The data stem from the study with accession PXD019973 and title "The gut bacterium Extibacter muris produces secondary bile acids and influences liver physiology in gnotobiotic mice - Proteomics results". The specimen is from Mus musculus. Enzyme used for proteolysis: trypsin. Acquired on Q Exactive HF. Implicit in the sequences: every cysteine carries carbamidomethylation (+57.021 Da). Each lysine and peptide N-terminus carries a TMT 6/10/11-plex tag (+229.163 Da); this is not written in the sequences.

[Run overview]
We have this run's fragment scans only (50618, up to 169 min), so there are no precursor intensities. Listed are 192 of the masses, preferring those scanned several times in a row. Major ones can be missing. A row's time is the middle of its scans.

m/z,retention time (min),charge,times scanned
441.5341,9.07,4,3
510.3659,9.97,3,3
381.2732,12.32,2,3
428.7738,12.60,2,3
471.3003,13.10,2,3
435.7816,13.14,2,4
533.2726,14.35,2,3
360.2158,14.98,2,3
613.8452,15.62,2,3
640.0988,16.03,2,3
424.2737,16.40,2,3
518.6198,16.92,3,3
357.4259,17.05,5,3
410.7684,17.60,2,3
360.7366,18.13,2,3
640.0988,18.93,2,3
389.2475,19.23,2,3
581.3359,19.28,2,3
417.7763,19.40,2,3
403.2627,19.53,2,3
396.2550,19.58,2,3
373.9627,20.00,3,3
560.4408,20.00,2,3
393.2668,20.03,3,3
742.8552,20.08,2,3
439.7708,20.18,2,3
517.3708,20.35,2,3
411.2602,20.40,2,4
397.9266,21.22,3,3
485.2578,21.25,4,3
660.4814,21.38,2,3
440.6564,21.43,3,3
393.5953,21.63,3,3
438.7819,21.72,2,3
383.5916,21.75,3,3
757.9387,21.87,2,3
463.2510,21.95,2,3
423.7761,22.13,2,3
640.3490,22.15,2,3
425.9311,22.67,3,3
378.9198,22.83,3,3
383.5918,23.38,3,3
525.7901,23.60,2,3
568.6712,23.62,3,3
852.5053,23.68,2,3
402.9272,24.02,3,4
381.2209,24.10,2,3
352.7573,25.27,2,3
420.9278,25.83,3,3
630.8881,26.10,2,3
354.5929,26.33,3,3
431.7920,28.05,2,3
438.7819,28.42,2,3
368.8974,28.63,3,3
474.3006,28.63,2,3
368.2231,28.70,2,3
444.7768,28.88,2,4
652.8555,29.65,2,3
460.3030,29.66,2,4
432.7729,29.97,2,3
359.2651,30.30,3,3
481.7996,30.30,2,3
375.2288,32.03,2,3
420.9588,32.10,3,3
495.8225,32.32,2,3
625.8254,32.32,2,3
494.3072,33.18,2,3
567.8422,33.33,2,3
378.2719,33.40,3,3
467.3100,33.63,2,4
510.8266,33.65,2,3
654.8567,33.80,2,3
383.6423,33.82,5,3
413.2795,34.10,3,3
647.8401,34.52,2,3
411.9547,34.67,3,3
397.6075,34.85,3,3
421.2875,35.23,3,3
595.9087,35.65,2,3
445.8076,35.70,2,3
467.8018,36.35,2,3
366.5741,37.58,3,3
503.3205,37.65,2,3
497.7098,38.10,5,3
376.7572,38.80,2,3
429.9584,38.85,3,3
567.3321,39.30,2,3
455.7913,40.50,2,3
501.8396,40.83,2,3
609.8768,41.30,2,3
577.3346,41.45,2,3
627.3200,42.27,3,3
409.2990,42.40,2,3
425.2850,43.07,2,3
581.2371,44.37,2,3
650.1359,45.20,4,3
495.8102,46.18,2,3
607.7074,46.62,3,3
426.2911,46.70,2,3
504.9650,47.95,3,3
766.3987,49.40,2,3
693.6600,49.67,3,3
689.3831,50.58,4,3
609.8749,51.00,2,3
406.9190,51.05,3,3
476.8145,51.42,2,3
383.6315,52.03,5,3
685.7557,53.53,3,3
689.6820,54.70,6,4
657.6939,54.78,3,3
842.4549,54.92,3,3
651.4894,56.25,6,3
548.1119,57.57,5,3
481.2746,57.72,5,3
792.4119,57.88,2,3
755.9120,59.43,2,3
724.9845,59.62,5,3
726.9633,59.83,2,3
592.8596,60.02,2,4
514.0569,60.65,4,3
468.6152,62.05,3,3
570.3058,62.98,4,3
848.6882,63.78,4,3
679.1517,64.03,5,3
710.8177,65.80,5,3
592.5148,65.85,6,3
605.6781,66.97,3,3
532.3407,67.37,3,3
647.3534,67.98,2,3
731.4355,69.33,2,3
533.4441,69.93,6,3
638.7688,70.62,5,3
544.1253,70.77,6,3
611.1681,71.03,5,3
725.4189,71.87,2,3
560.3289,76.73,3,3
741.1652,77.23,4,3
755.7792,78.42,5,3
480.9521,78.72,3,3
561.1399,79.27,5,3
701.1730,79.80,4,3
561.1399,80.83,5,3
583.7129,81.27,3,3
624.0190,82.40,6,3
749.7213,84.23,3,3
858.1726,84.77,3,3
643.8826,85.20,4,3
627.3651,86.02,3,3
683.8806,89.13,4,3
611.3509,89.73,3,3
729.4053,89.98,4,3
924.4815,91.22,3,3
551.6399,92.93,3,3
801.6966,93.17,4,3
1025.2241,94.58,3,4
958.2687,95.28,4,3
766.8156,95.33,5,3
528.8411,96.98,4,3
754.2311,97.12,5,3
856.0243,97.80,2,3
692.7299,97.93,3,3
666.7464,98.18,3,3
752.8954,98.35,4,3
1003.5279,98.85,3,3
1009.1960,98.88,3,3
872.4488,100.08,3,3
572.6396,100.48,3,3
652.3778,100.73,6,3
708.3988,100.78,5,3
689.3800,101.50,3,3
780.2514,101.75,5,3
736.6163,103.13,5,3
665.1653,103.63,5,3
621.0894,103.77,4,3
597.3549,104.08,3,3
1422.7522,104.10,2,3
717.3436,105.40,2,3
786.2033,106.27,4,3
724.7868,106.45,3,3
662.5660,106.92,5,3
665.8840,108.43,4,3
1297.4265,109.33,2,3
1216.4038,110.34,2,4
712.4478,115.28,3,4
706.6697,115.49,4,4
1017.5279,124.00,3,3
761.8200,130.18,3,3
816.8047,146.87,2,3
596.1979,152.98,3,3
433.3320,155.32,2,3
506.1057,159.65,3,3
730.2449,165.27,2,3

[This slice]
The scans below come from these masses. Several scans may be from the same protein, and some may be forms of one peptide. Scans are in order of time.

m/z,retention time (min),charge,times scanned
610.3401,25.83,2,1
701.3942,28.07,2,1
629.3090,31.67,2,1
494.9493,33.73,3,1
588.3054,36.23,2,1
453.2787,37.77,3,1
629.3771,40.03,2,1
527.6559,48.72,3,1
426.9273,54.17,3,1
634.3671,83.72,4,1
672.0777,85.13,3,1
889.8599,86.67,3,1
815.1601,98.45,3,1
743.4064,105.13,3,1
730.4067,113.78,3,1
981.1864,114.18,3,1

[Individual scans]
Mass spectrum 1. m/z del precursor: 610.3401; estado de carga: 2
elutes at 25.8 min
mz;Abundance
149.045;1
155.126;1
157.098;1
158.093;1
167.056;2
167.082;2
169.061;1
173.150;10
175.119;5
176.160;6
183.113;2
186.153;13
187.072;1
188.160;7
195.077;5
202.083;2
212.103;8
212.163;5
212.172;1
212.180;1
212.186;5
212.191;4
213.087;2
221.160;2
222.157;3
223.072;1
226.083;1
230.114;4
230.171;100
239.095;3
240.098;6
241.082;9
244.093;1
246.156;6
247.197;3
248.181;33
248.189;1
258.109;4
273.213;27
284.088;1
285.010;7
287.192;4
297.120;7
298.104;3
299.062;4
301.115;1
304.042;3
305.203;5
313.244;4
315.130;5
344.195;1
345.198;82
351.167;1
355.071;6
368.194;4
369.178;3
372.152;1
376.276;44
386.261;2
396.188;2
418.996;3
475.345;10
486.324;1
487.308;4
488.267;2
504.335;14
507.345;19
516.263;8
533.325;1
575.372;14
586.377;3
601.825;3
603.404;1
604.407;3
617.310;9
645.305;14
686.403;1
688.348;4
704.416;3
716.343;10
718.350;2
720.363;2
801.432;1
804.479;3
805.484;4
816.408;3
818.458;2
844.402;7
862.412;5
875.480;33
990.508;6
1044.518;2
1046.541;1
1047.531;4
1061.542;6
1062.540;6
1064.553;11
Best hit: N[Deamidated]GNEAQK [firm]
Source protein: Isovaleryl-CoA dehydrogenase, mitochondrial (Ivd, Q9JHI5)
Matched peaks: 230.171 intact tag, 297.120 int NEA-H2O, 301.115 int GNE, 315.130 int NEA, 344.195 y4-NH3^2, 345.198 b1, 372.152 int GNEA, 376.276 y1, 486.324 y2-H2O, 487.308 y2-NH3, 488.267 a3, 504.335 y2, 516.263 b3, 575.372 y3, 601.825 p-NH3^2, 617.310 a4, 645.305 b4, 686.403 y4-H2O, 688.348 a5, 704.416 y4, 716.343 b5, 801.432 y5-NH3, 816.408 a6, 818.458 y5, 844.402 b6, 875.480 y6

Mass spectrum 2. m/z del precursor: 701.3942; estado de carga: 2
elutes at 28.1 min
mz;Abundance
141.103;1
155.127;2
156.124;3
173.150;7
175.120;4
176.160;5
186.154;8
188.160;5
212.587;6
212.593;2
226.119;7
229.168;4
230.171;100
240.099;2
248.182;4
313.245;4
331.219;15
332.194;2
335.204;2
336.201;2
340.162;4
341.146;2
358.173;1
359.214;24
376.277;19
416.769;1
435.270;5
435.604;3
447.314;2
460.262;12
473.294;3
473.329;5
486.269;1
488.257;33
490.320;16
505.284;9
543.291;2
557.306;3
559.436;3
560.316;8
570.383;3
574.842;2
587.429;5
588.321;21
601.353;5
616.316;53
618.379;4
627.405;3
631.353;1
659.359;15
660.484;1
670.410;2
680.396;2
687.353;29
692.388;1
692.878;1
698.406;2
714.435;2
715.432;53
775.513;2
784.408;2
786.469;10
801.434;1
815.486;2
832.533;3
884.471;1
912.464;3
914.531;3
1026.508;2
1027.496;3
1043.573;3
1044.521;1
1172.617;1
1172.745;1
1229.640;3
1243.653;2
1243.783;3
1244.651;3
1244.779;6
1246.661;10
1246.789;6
Best hit: EEQAPQNK [firm]
Source protein: L-lactate dehydrogenase A chain (Ldha, P06151)
Matched peaks: 226.119 int PQ, 230.171 intact tag, 331.219 a1, 340.162 int PQN, 359.214 b1, 376.277 y1, 460.262 a2, 473.294 y2-NH3, 488.257 b2, 490.320 y2, 588.321 a3, 601.353 y3-NH3, 616.316 b3, 618.379 y3, 659.359 a4, 687.353 b4, 692.388 p-H2O^2, 692.878 p-NH3^2, 698.406 y4-NH3, 715.432 y4, 784.408 b5, 786.469 y5, 884.471 a6, 912.464 b6, 914.531 y6, 1026.508 b7, 1043.573 y7

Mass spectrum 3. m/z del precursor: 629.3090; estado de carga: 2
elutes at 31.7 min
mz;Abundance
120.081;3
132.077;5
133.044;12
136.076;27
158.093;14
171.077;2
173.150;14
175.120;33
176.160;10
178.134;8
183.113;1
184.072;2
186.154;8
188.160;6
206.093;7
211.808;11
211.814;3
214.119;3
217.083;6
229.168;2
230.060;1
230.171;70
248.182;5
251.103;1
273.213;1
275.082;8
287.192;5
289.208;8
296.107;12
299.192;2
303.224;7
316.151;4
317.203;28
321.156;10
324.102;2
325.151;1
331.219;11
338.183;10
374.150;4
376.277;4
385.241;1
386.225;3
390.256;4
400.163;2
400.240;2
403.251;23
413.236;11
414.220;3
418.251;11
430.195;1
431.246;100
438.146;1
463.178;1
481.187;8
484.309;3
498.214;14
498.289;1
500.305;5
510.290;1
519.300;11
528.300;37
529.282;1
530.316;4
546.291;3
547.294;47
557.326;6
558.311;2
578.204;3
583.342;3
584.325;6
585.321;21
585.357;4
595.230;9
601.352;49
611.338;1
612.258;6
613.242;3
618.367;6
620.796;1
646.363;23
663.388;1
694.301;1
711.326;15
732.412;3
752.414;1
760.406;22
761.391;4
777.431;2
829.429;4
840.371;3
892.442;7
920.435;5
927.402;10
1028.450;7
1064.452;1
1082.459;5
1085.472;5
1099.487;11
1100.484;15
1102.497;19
Best hit: TSEVNCYR [firm]
Source protein: CCHC-type zinc finger nucleic acid binding protein (Cnbp, P53996)
Matched peaks: 133.044 imm(C(cam)), 136.076 imm(Y), 158.093 y1-NH3, 175.120 y1, 230.171 intact tag, 303.224 a1, 316.151 int SEV, 321.156 y2-NH3, 331.219 b1, 338.183 y2, 374.150 int VNC, 390.256 a2, 400.240 b2-H2O, 418.251 b2, 430.195 int SEVN, 438.146 int NCY, 481.187 y3-NH3, 498.214 y3, 519.300 a3, 529.282 b3-H2O, 547.294 b3, 595.230 y4-NH3, 612.258 y4, 618.367 a4, 620.796 p-NH3^2, 646.363 b4, 694.301 y5-NH3, 711.326 y5, 732.412 a5, 760.406 b5, 840.371 y6, 892.442 a6, 920.435 b6, 927.402 y7

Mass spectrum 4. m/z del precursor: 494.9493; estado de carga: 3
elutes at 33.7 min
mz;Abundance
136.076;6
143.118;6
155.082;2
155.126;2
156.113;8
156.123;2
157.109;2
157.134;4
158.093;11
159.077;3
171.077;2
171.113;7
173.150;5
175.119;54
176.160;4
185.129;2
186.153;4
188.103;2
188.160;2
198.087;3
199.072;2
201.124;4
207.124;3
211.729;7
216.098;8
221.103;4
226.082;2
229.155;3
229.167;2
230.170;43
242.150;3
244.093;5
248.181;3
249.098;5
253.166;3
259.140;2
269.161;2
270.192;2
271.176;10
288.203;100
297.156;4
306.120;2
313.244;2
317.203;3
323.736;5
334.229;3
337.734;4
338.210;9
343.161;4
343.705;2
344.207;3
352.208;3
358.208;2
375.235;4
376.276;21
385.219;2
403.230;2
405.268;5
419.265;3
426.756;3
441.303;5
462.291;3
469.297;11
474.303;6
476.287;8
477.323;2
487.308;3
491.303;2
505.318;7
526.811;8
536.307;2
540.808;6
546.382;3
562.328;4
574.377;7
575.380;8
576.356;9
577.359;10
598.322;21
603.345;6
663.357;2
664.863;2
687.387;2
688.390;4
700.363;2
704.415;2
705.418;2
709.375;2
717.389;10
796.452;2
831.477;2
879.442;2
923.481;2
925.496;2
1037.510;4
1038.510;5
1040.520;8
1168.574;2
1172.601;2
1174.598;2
Best hit: SKYNEDIR [firm]
Source protein: Mitochondrial fission 1 protein (Fis1, Q9CQ92)
Matched peaks: 136.076 imm(Y), 157.109 y1-H2O, 158.093 y1-NH3, 175.119 y1, 230.170 intact tag, 270.192 y2-H2O, 271.176 y2-NH3, 288.203 y2, 317.203 b1, 337.734 b2^2, 385.219 y3-H2O, 403.230 y3, 419.265 b3^2, 476.287 b4^2, 540.808 b5^2, 598.322 b6^2

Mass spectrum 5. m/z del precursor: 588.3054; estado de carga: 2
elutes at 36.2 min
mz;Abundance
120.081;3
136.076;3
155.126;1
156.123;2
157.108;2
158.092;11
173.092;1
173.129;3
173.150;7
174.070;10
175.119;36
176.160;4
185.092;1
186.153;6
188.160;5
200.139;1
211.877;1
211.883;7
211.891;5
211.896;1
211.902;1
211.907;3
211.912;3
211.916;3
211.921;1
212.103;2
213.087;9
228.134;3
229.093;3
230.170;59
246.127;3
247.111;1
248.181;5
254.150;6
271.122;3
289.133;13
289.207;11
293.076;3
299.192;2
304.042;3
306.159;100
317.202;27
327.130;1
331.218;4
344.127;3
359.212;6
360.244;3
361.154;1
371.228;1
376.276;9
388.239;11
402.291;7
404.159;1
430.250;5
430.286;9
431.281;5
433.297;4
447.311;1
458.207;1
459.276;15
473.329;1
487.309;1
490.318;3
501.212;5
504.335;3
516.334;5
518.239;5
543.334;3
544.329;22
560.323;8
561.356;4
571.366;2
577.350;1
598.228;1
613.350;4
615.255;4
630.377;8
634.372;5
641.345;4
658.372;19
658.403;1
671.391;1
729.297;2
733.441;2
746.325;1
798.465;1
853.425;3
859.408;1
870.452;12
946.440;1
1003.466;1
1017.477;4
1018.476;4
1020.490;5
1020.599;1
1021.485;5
Best hit: SINNPDMR [firm]
Source protein: ATP-citrate synthase (Acly, Q91V92)
Matched peaks: 157.108 y1-H2O, 158.092 y1-NH3, 175.119 y1, 185.092 int PD-CO, 200.139 int IN-CO, 212.103 int NP, 213.087 int PD, 228.134 int IN, 229.093 int NN, 230.170 intact tag, 289.133 y2-NH3, 289.207 a1, 306.159 y2, 317.202 b1, 327.130 int NPD, 344.127 int PDM, 402.291 a2, 404.159 y3-NH3, 430.286 b2, 501.212 y4-NH3, 516.334 a3, 518.239 y4, 544.329 b3, 615.255 y5-NH3, 630.377 a4, 641.345 b4-NH3, 658.372 b4, 729.297 y6-NH3, 746.325 y6, 853.425 b6-NH3, 859.408 y7, 870.452 b6

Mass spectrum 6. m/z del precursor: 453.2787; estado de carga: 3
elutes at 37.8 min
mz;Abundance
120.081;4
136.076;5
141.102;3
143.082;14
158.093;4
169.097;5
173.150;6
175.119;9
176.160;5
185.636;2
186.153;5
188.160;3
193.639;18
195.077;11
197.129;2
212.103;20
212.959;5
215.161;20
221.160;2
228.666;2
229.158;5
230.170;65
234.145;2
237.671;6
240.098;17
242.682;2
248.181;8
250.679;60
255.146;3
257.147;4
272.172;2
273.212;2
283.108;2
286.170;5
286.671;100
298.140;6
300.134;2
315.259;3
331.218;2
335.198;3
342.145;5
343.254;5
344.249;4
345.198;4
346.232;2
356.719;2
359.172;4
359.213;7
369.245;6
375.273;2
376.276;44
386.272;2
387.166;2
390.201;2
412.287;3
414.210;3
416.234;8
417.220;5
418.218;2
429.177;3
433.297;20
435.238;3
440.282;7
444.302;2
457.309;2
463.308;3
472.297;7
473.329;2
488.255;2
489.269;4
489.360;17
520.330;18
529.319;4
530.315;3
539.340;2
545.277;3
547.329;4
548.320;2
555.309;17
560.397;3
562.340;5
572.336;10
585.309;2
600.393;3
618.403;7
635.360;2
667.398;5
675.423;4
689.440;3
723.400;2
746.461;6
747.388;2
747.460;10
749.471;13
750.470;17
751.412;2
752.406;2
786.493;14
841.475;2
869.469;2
Best hit: RADPAELK [firm]
Source protein: Electrogenic aspartate/glutamate antiporter SLC25A13, mitochondrial (Slc25a13, Q9QXX4)
Matched peaks: 193.639 b1^2, 229.158 b2^2, 230.170 intact tag, 286.671 b3^2, 298.140 int PAE, 335.198 b4^2, 376.276 y1, 386.272 b1, 435.238 b6^2, 440.282 b2-NH3, 457.309 b2, 489.360 y2, 555.309 b3-NH3, 572.336 b3, 600.393 y3-H2O, 618.403 y3, 689.440 y4, 723.400 b5-NH3, 786.493 y5, 841.475 a6, 869.469 b6

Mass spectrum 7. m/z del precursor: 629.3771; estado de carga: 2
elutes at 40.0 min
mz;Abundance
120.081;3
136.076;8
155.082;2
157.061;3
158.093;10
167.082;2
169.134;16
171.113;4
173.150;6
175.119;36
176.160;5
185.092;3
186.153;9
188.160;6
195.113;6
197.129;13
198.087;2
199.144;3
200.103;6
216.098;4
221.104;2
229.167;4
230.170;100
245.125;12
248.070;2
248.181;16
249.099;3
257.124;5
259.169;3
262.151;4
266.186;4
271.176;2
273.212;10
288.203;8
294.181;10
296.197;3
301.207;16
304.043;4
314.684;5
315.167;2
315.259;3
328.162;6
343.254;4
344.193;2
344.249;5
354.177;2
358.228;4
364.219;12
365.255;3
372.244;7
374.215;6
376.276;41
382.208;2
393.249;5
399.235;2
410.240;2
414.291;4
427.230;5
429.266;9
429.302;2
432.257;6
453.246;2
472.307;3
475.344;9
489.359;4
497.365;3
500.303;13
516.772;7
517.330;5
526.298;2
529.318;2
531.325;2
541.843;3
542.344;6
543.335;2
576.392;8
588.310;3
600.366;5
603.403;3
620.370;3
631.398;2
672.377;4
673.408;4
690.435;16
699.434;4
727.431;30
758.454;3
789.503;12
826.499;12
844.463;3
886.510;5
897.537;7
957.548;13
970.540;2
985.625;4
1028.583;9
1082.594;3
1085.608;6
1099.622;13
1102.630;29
Best hit: AAGAQVVAVSR [firm]
Source protein: L-xylulose reductase (Dcxr, Q91X52)
Matched peaks: 158.093 y1-NH3, 175.119 y1, 200.103 int AGA, 230.170 intact tag, 245.125 y2-NH3, 257.124 int GAQ, 262.151 y2, 273.212 a1, 301.207 b1, 328.162 int AGAQ, 344.193 y3-NH3, 344.249 a2, 372.244 b2, 429.266 b3, 432.257 y4, 472.307 a4, 500.303 b4, 531.325 y5, 620.370 p-H2O^2, 699.434 a6, 727.431 b6, 758.454 y7, 826.499 b7, 886.510 y9, 897.537 b8, 957.548 y10

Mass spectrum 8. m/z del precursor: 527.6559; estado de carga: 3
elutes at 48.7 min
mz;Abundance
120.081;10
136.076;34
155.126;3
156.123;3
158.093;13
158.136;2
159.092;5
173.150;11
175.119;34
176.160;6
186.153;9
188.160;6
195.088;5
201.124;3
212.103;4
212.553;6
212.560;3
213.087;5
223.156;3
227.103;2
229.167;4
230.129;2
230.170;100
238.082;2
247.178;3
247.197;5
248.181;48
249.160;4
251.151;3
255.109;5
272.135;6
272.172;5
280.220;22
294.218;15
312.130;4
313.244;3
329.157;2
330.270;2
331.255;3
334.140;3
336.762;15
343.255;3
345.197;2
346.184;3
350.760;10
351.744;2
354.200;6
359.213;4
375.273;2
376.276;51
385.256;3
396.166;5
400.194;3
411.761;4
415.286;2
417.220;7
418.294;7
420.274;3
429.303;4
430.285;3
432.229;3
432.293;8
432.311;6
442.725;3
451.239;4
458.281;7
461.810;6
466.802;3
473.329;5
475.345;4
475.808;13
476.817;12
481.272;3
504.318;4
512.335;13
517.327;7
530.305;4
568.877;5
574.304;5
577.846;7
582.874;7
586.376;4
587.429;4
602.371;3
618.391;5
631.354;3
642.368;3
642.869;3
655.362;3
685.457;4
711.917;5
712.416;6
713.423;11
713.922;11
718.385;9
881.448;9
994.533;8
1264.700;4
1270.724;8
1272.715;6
Best hit: KIYSTLAGNR [firm]
Source protein: Electrogenic aspartate/glutamate antiporter SLC25A13, mitochondrial (Slc25a13, Q9QXX4)
Matched peaks: 136.076 imm(Y), 158.093 y1-NH3, 175.119 y1, 230.170 intact tag, 272.135 y2-NH3, 294.218 b1^2, 329.157 y3-NH3, 346.184 y3, 350.760 b2^2, 400.194 y4-NH3, 417.220 y4, 432.293 b3^2, 466.802 b4-H2O^2, 475.808 b4^2, 517.327 b5-H2O^2, 530.305 y5, 582.874 b6^2, 587.429 b1, 618.391 b7^2, 631.354 y6, 718.385 y7, 881.448 y8, 994.533 y9

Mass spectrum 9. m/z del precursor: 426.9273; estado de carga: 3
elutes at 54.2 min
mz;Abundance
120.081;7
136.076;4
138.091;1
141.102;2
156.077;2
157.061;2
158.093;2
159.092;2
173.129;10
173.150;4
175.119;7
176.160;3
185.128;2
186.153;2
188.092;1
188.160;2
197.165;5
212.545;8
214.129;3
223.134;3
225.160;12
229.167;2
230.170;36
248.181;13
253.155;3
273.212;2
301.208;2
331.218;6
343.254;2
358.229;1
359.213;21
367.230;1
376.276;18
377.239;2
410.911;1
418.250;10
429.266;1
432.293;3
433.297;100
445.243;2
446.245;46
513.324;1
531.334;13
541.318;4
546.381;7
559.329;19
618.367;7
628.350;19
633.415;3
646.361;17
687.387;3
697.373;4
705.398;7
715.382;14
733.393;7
Best hit: ESLSSIGK [firm]
Source protein: Protein FAM136A (Fam136a, Q9CR98)
Matched peaks: 230.170 intact tag, 331.218 a1, 359.213 b1, 376.276 y1, 418.250 a2, 433.297 y2, 446.245 b2, 531.334 a3, 541.318 b3-H2O, 546.381 y3, 559.329 b3, 618.367 a4, 628.350 b4-H2O, 633.415 y4, 646.361 b4, 705.398 a5, 715.382 b5-H2O, 733.393 b5

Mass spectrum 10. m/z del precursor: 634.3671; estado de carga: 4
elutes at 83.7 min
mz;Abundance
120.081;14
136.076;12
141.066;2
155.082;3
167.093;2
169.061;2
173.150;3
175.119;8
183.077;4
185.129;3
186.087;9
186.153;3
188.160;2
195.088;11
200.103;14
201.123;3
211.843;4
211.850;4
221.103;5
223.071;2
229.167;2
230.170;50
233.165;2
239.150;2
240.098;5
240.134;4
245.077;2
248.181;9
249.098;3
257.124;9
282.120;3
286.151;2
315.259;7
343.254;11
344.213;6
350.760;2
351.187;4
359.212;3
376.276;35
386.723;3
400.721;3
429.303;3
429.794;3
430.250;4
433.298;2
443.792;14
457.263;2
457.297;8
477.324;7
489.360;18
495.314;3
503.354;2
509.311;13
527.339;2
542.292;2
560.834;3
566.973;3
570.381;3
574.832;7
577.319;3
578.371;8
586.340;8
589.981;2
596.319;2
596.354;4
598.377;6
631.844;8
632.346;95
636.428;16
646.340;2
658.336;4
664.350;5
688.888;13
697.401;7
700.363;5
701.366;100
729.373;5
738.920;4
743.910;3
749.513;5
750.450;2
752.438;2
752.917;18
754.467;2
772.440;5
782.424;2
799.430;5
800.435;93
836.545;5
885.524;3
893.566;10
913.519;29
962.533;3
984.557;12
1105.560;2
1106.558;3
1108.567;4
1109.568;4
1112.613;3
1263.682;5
Best hit: LKGEMMDLQHGSLFLK [firm]
Source protein: L-lactate dehydrogenase A chain (Ldha, P06151)
Matched peaks: 120.081 imm(F), 230.170 intact tag, 282.120 int HGS, 315.259 a1, 343.254 b1, 344.213 y7^3, 350.760 b2^2, 376.276 y1, 443.792 b4^2, 489.360 y2, 509.311 b5^2, 566.973 b11^3, 574.832 b6^2, 632.346 b7^2, 636.428 y3, 688.888 b8^2, 743.910 b9-H2O^2, 749.513 y4, 752.917 b9^2, 836.545 y5, 893.566 y6, 1263.682 b7

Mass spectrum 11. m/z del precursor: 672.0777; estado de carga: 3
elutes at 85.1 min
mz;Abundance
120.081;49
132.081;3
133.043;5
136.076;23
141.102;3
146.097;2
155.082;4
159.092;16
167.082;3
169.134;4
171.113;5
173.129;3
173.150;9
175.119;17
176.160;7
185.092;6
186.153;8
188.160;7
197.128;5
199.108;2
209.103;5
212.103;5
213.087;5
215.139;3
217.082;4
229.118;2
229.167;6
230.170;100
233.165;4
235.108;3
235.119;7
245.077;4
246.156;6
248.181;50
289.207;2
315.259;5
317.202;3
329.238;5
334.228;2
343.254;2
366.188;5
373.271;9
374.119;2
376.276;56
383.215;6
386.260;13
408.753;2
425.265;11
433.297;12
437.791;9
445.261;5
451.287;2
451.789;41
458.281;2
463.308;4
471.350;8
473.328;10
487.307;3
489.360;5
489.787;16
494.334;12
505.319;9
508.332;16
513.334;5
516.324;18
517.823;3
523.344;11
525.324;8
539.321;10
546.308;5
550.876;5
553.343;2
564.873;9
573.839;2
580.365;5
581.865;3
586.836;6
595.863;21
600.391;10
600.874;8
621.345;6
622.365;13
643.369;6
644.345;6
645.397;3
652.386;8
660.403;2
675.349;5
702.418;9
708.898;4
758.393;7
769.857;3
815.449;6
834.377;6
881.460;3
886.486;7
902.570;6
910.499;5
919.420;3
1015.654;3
Best hit: SKVELIAYFEK [firm]
Source protein: Methyl-CpG-binding protein 2 (Mecp2, Q9Z2D6)
Matched peaks: 120.081 imm(F), 136.076 imm(Y), 230.170 intact tag, 289.207 a1, 317.202 b1, 376.276 y1, 451.789 b4^2, 487.307 y2-H2O, 505.319 y2, 508.332 b5^2, 564.873 b6^2, 600.391 b7^2, 652.386 y3, 815.449 y4, 886.486 y5, 902.570 b4, 1015.654 b5

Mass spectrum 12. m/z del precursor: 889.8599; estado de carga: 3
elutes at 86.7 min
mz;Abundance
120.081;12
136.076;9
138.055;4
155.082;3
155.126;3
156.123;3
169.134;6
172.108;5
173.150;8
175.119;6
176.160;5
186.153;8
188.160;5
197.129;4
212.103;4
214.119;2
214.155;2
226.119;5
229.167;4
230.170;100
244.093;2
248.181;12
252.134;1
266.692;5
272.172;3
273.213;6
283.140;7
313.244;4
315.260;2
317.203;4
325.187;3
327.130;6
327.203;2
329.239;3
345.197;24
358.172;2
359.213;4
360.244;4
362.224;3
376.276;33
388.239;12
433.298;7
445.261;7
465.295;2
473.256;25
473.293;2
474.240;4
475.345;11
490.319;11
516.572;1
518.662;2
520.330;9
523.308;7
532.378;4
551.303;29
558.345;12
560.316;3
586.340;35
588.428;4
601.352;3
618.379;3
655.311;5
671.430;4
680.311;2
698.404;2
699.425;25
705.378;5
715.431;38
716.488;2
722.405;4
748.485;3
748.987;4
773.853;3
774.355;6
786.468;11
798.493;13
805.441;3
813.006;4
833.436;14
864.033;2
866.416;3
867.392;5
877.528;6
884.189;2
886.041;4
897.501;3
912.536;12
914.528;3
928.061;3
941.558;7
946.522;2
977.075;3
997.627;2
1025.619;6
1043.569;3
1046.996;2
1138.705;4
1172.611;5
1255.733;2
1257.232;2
Relative to scan 2, the neutral mass is about 1265.78 Da heavier. Shared peaks include scan 2's y1, y2, y3, y4, y5, y6 and y7.
Best hit: DQLIVNLLKEEQAPQNK [firm]
Source protein: L-lactate dehydrogenase A chain (Ldha, P06151)
Matched peaks: 214.119 int VN, 226.119 int PQ, 230.170 intact tag, 317.203 a1, 327.203 int IVN, 345.197 b1, 376.276 y1, 445.261 a2, 473.256 b2, 473.293 y2-NH3, 490.319 y2, 558.345 a3, 586.340 b3, 601.352 y3-NH3, 618.379 y3, 671.430 a4, 698.404 y4-NH3, 699.425 b4, 715.431 y4, 748.485 b9^2, 748.987 b9^2 M+1, 786.468 y5, 798.493 b5, 813.006 b10^2, 877.528 b11^2, 884.189 p-NH3^3, 897.501 y6-NH3, 912.536 b6, 914.528 y6, 941.558 b12^2, 977.075 b13^2, 997.627 a7, 1025.619 b7, 1043.569 y7, 1138.705 b8, 1172.611 y8

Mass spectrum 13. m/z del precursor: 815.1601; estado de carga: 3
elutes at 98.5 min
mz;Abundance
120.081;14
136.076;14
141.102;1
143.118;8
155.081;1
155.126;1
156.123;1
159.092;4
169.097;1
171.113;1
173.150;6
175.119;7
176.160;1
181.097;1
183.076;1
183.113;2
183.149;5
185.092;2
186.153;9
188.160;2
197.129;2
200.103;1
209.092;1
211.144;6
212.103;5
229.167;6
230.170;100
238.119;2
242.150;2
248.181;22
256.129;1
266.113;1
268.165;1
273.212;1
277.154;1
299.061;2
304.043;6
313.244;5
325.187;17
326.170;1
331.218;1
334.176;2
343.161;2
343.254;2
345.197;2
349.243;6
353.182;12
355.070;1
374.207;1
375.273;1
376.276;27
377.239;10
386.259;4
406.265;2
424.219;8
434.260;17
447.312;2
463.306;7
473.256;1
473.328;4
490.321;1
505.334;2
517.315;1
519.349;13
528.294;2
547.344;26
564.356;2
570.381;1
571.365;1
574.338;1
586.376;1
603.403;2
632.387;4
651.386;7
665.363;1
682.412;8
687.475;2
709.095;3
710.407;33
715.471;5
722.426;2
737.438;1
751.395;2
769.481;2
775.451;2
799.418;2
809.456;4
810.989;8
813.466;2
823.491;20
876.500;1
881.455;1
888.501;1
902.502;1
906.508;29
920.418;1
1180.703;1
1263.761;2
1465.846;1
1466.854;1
Best hit: FGLYLPLFKPSASTSK [firm]
Source protein: Electrogenic aspartate/glutamate antiporter SLC25A13, mitochondrial (Slc25a13, Q9QXX4)
Matched peaks: 120.081 imm(F), 136.076 imm(Y), 143.118 int GL-CO, 171.113 int GL, 183.149 int LP-CO, 185.092 int PS, 211.144 int LP, 230.170 intact tag, 238.119 int PSA-H2O, 256.129 int PSA, 277.154 int LY, 334.176 int GLY, 343.161 int PSAS, 349.243 a1, 374.207 int YLP, 376.276 y1, 377.239 b1, 406.265 a2, 434.260 b2, 463.306 y2, 505.334 int FK, 519.349 a3, 547.344 b3, 564.356 y3, 632.387 y8^2, 651.386 y4, 682.412 a4, 710.407 b4, 715.471 int PLFK, 722.426 y5, 769.481 b9^2, 809.456 y6, 810.989 y11^2, 823.491 b5, 888.501 y7-H2O, 906.508 y7, 1180.703 b8, 1263.761 y8

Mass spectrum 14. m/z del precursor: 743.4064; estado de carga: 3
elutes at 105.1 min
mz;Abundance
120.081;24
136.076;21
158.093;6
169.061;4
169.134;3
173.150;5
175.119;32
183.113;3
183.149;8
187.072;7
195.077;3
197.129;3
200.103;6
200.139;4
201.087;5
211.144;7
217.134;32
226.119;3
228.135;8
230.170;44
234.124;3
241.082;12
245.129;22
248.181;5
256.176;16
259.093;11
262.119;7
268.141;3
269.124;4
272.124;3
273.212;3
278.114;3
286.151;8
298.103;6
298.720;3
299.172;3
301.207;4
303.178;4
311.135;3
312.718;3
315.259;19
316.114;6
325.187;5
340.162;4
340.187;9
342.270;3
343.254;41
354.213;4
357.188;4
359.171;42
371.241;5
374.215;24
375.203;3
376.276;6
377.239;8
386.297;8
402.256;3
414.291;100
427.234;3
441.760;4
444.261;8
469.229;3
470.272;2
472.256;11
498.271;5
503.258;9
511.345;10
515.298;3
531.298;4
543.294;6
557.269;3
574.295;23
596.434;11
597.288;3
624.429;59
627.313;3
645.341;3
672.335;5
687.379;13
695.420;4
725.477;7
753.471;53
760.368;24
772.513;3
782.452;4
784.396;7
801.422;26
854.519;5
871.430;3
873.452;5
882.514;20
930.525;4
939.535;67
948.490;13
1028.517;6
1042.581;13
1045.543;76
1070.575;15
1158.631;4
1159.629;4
Best hit: IAPLEEGMLPFNLAEAQR [firm]
Source protein: Electrogenic aspartate/glutamate antiporter SLC25A13, mitochondrial (Slc25a13, Q9QXX4)
Matched peaks: 120.081 imm(F), 158.093 y1-NH3, 169.061 int EG-H2O, 175.119 y1, 183.149 int PL-CO, 187.072 int EG, 200.103 int AQ, 200.139 int NL-CO, 201.087 int AE, 211.144 int PL, 217.134 int PF-CO, 228.135 int NL, 230.170 intact tag, 234.124 int FN-CO, 241.082 int EE-H2O, 245.129 int PF, 259.093 int EE, 262.119 int FN, 272.124 int AEA, 286.151 y2-NH3, 298.103 int EEG-H2O, 299.172 int NLA, 303.178 y2, 315.259 a1, 316.114 int EEG, 340.187 int PLE, 343.254 b1, 357.188 y3-NH3, 359.171 int PFN, 374.215 y3, 375.203 int FNL, 386.297 a2, 414.291 b2, 469.229 int PLEE, 472.256 int LPFN, 503.258 y4, 511.345 b3, 543.294 int PFNLA, 557.269 y5-NH3, 574.295 y5, 596.434 a4, 624.429 b4, 645.341 y11^2, 672.335 int PFNLAE, 687.379 y6, 725.477 a5, 753.471 b5, 784.396 y7-NH3, 801.422 y7, 854.519 a6, 882.514 b6, 939.535 b7, 948.490 y8, 1028.517 y9-NH3, 1042.581 a8, 1045.543 y9, 1070.575 b8, 1158.631 y10, 1159.629 y10 M+1
Likely interfering peptide: ATENDIYNFFSPLNPVR (3+), giving 371.241 y3, 402.256 b2, 531.298 b3, 695.420 y6, 760.368 b5, 782.452 y7, 873.452 b6

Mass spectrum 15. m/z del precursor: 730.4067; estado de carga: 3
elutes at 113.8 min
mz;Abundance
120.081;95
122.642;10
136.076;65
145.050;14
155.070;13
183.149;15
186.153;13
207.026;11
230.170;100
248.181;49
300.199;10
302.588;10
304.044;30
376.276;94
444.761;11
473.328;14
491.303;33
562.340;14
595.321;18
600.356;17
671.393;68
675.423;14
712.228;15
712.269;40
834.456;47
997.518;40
Best hit: LQEAYYIFQELADK [good]
Source protein: Coatomer subunit epsilon (Cope, O89079)
Matched peaks: 120.081 imm(F), 136.076 imm(Y), 230.170 intact tag, 376.276 y1, 491.303 y2, 562.340 y3, 600.356 b3, 671.393 b4, 675.423 y4, 834.456 b5, 997.518 b6

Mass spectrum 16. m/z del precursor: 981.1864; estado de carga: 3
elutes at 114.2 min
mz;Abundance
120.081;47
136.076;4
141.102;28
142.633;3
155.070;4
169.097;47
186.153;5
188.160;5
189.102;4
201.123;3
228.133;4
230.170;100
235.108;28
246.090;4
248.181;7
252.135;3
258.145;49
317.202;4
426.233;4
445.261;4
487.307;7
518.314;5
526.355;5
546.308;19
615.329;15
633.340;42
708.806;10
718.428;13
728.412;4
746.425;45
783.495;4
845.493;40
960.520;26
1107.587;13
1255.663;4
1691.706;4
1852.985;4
Best hit: no confident match

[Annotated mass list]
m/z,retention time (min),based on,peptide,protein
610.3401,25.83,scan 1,N[Deamidated]GNEAQK,Ivd
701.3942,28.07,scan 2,EEQAPQNK,Ldha
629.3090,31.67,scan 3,TSEVNCYR,Cnbp
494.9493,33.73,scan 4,SKYNEDIR,Fis1
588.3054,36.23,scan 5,SINNPDMR,Acly
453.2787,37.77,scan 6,RADPAELK,Slc25a13
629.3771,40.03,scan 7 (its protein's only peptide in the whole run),AAGAQVVAVSR,Dcxr (rests on one peptide)
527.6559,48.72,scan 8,KIYSTLAGNR,Slc25a13
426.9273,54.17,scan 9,ESLSSIGK,Fam136a
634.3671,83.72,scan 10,LKGEMMDLQHGSLFLK,Ldha
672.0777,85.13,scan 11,SKVELIAYFEK,Mecp2
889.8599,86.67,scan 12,DQLIVNLLKEEQAPQNK,Ldha
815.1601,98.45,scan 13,FGLYLPLFKPSASTSK,Slc25a13
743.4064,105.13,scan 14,IAPLEEGMLPFNLAEAQR,Slc25a13
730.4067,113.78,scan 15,LQEAYYIFQELADK,Cope
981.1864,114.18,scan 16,unknown,-

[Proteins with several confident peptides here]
- Scans 2, 10 and 12: 3 peptides of L-lactate dehydrogenase A chain (Ldha, P06151). These scans cover residues 6-22 and 58-73 of its 332 residues.
- Scans 6, 8, 13 and 14: 4 peptides of Electrogenic aspartate/glutamate antiporter SLC25A13, mitochondrial (Slc25a13, Q9QXX4). These scans cover residues 11-18, 235-244, 293-310 and 655-670 of its 676 residues.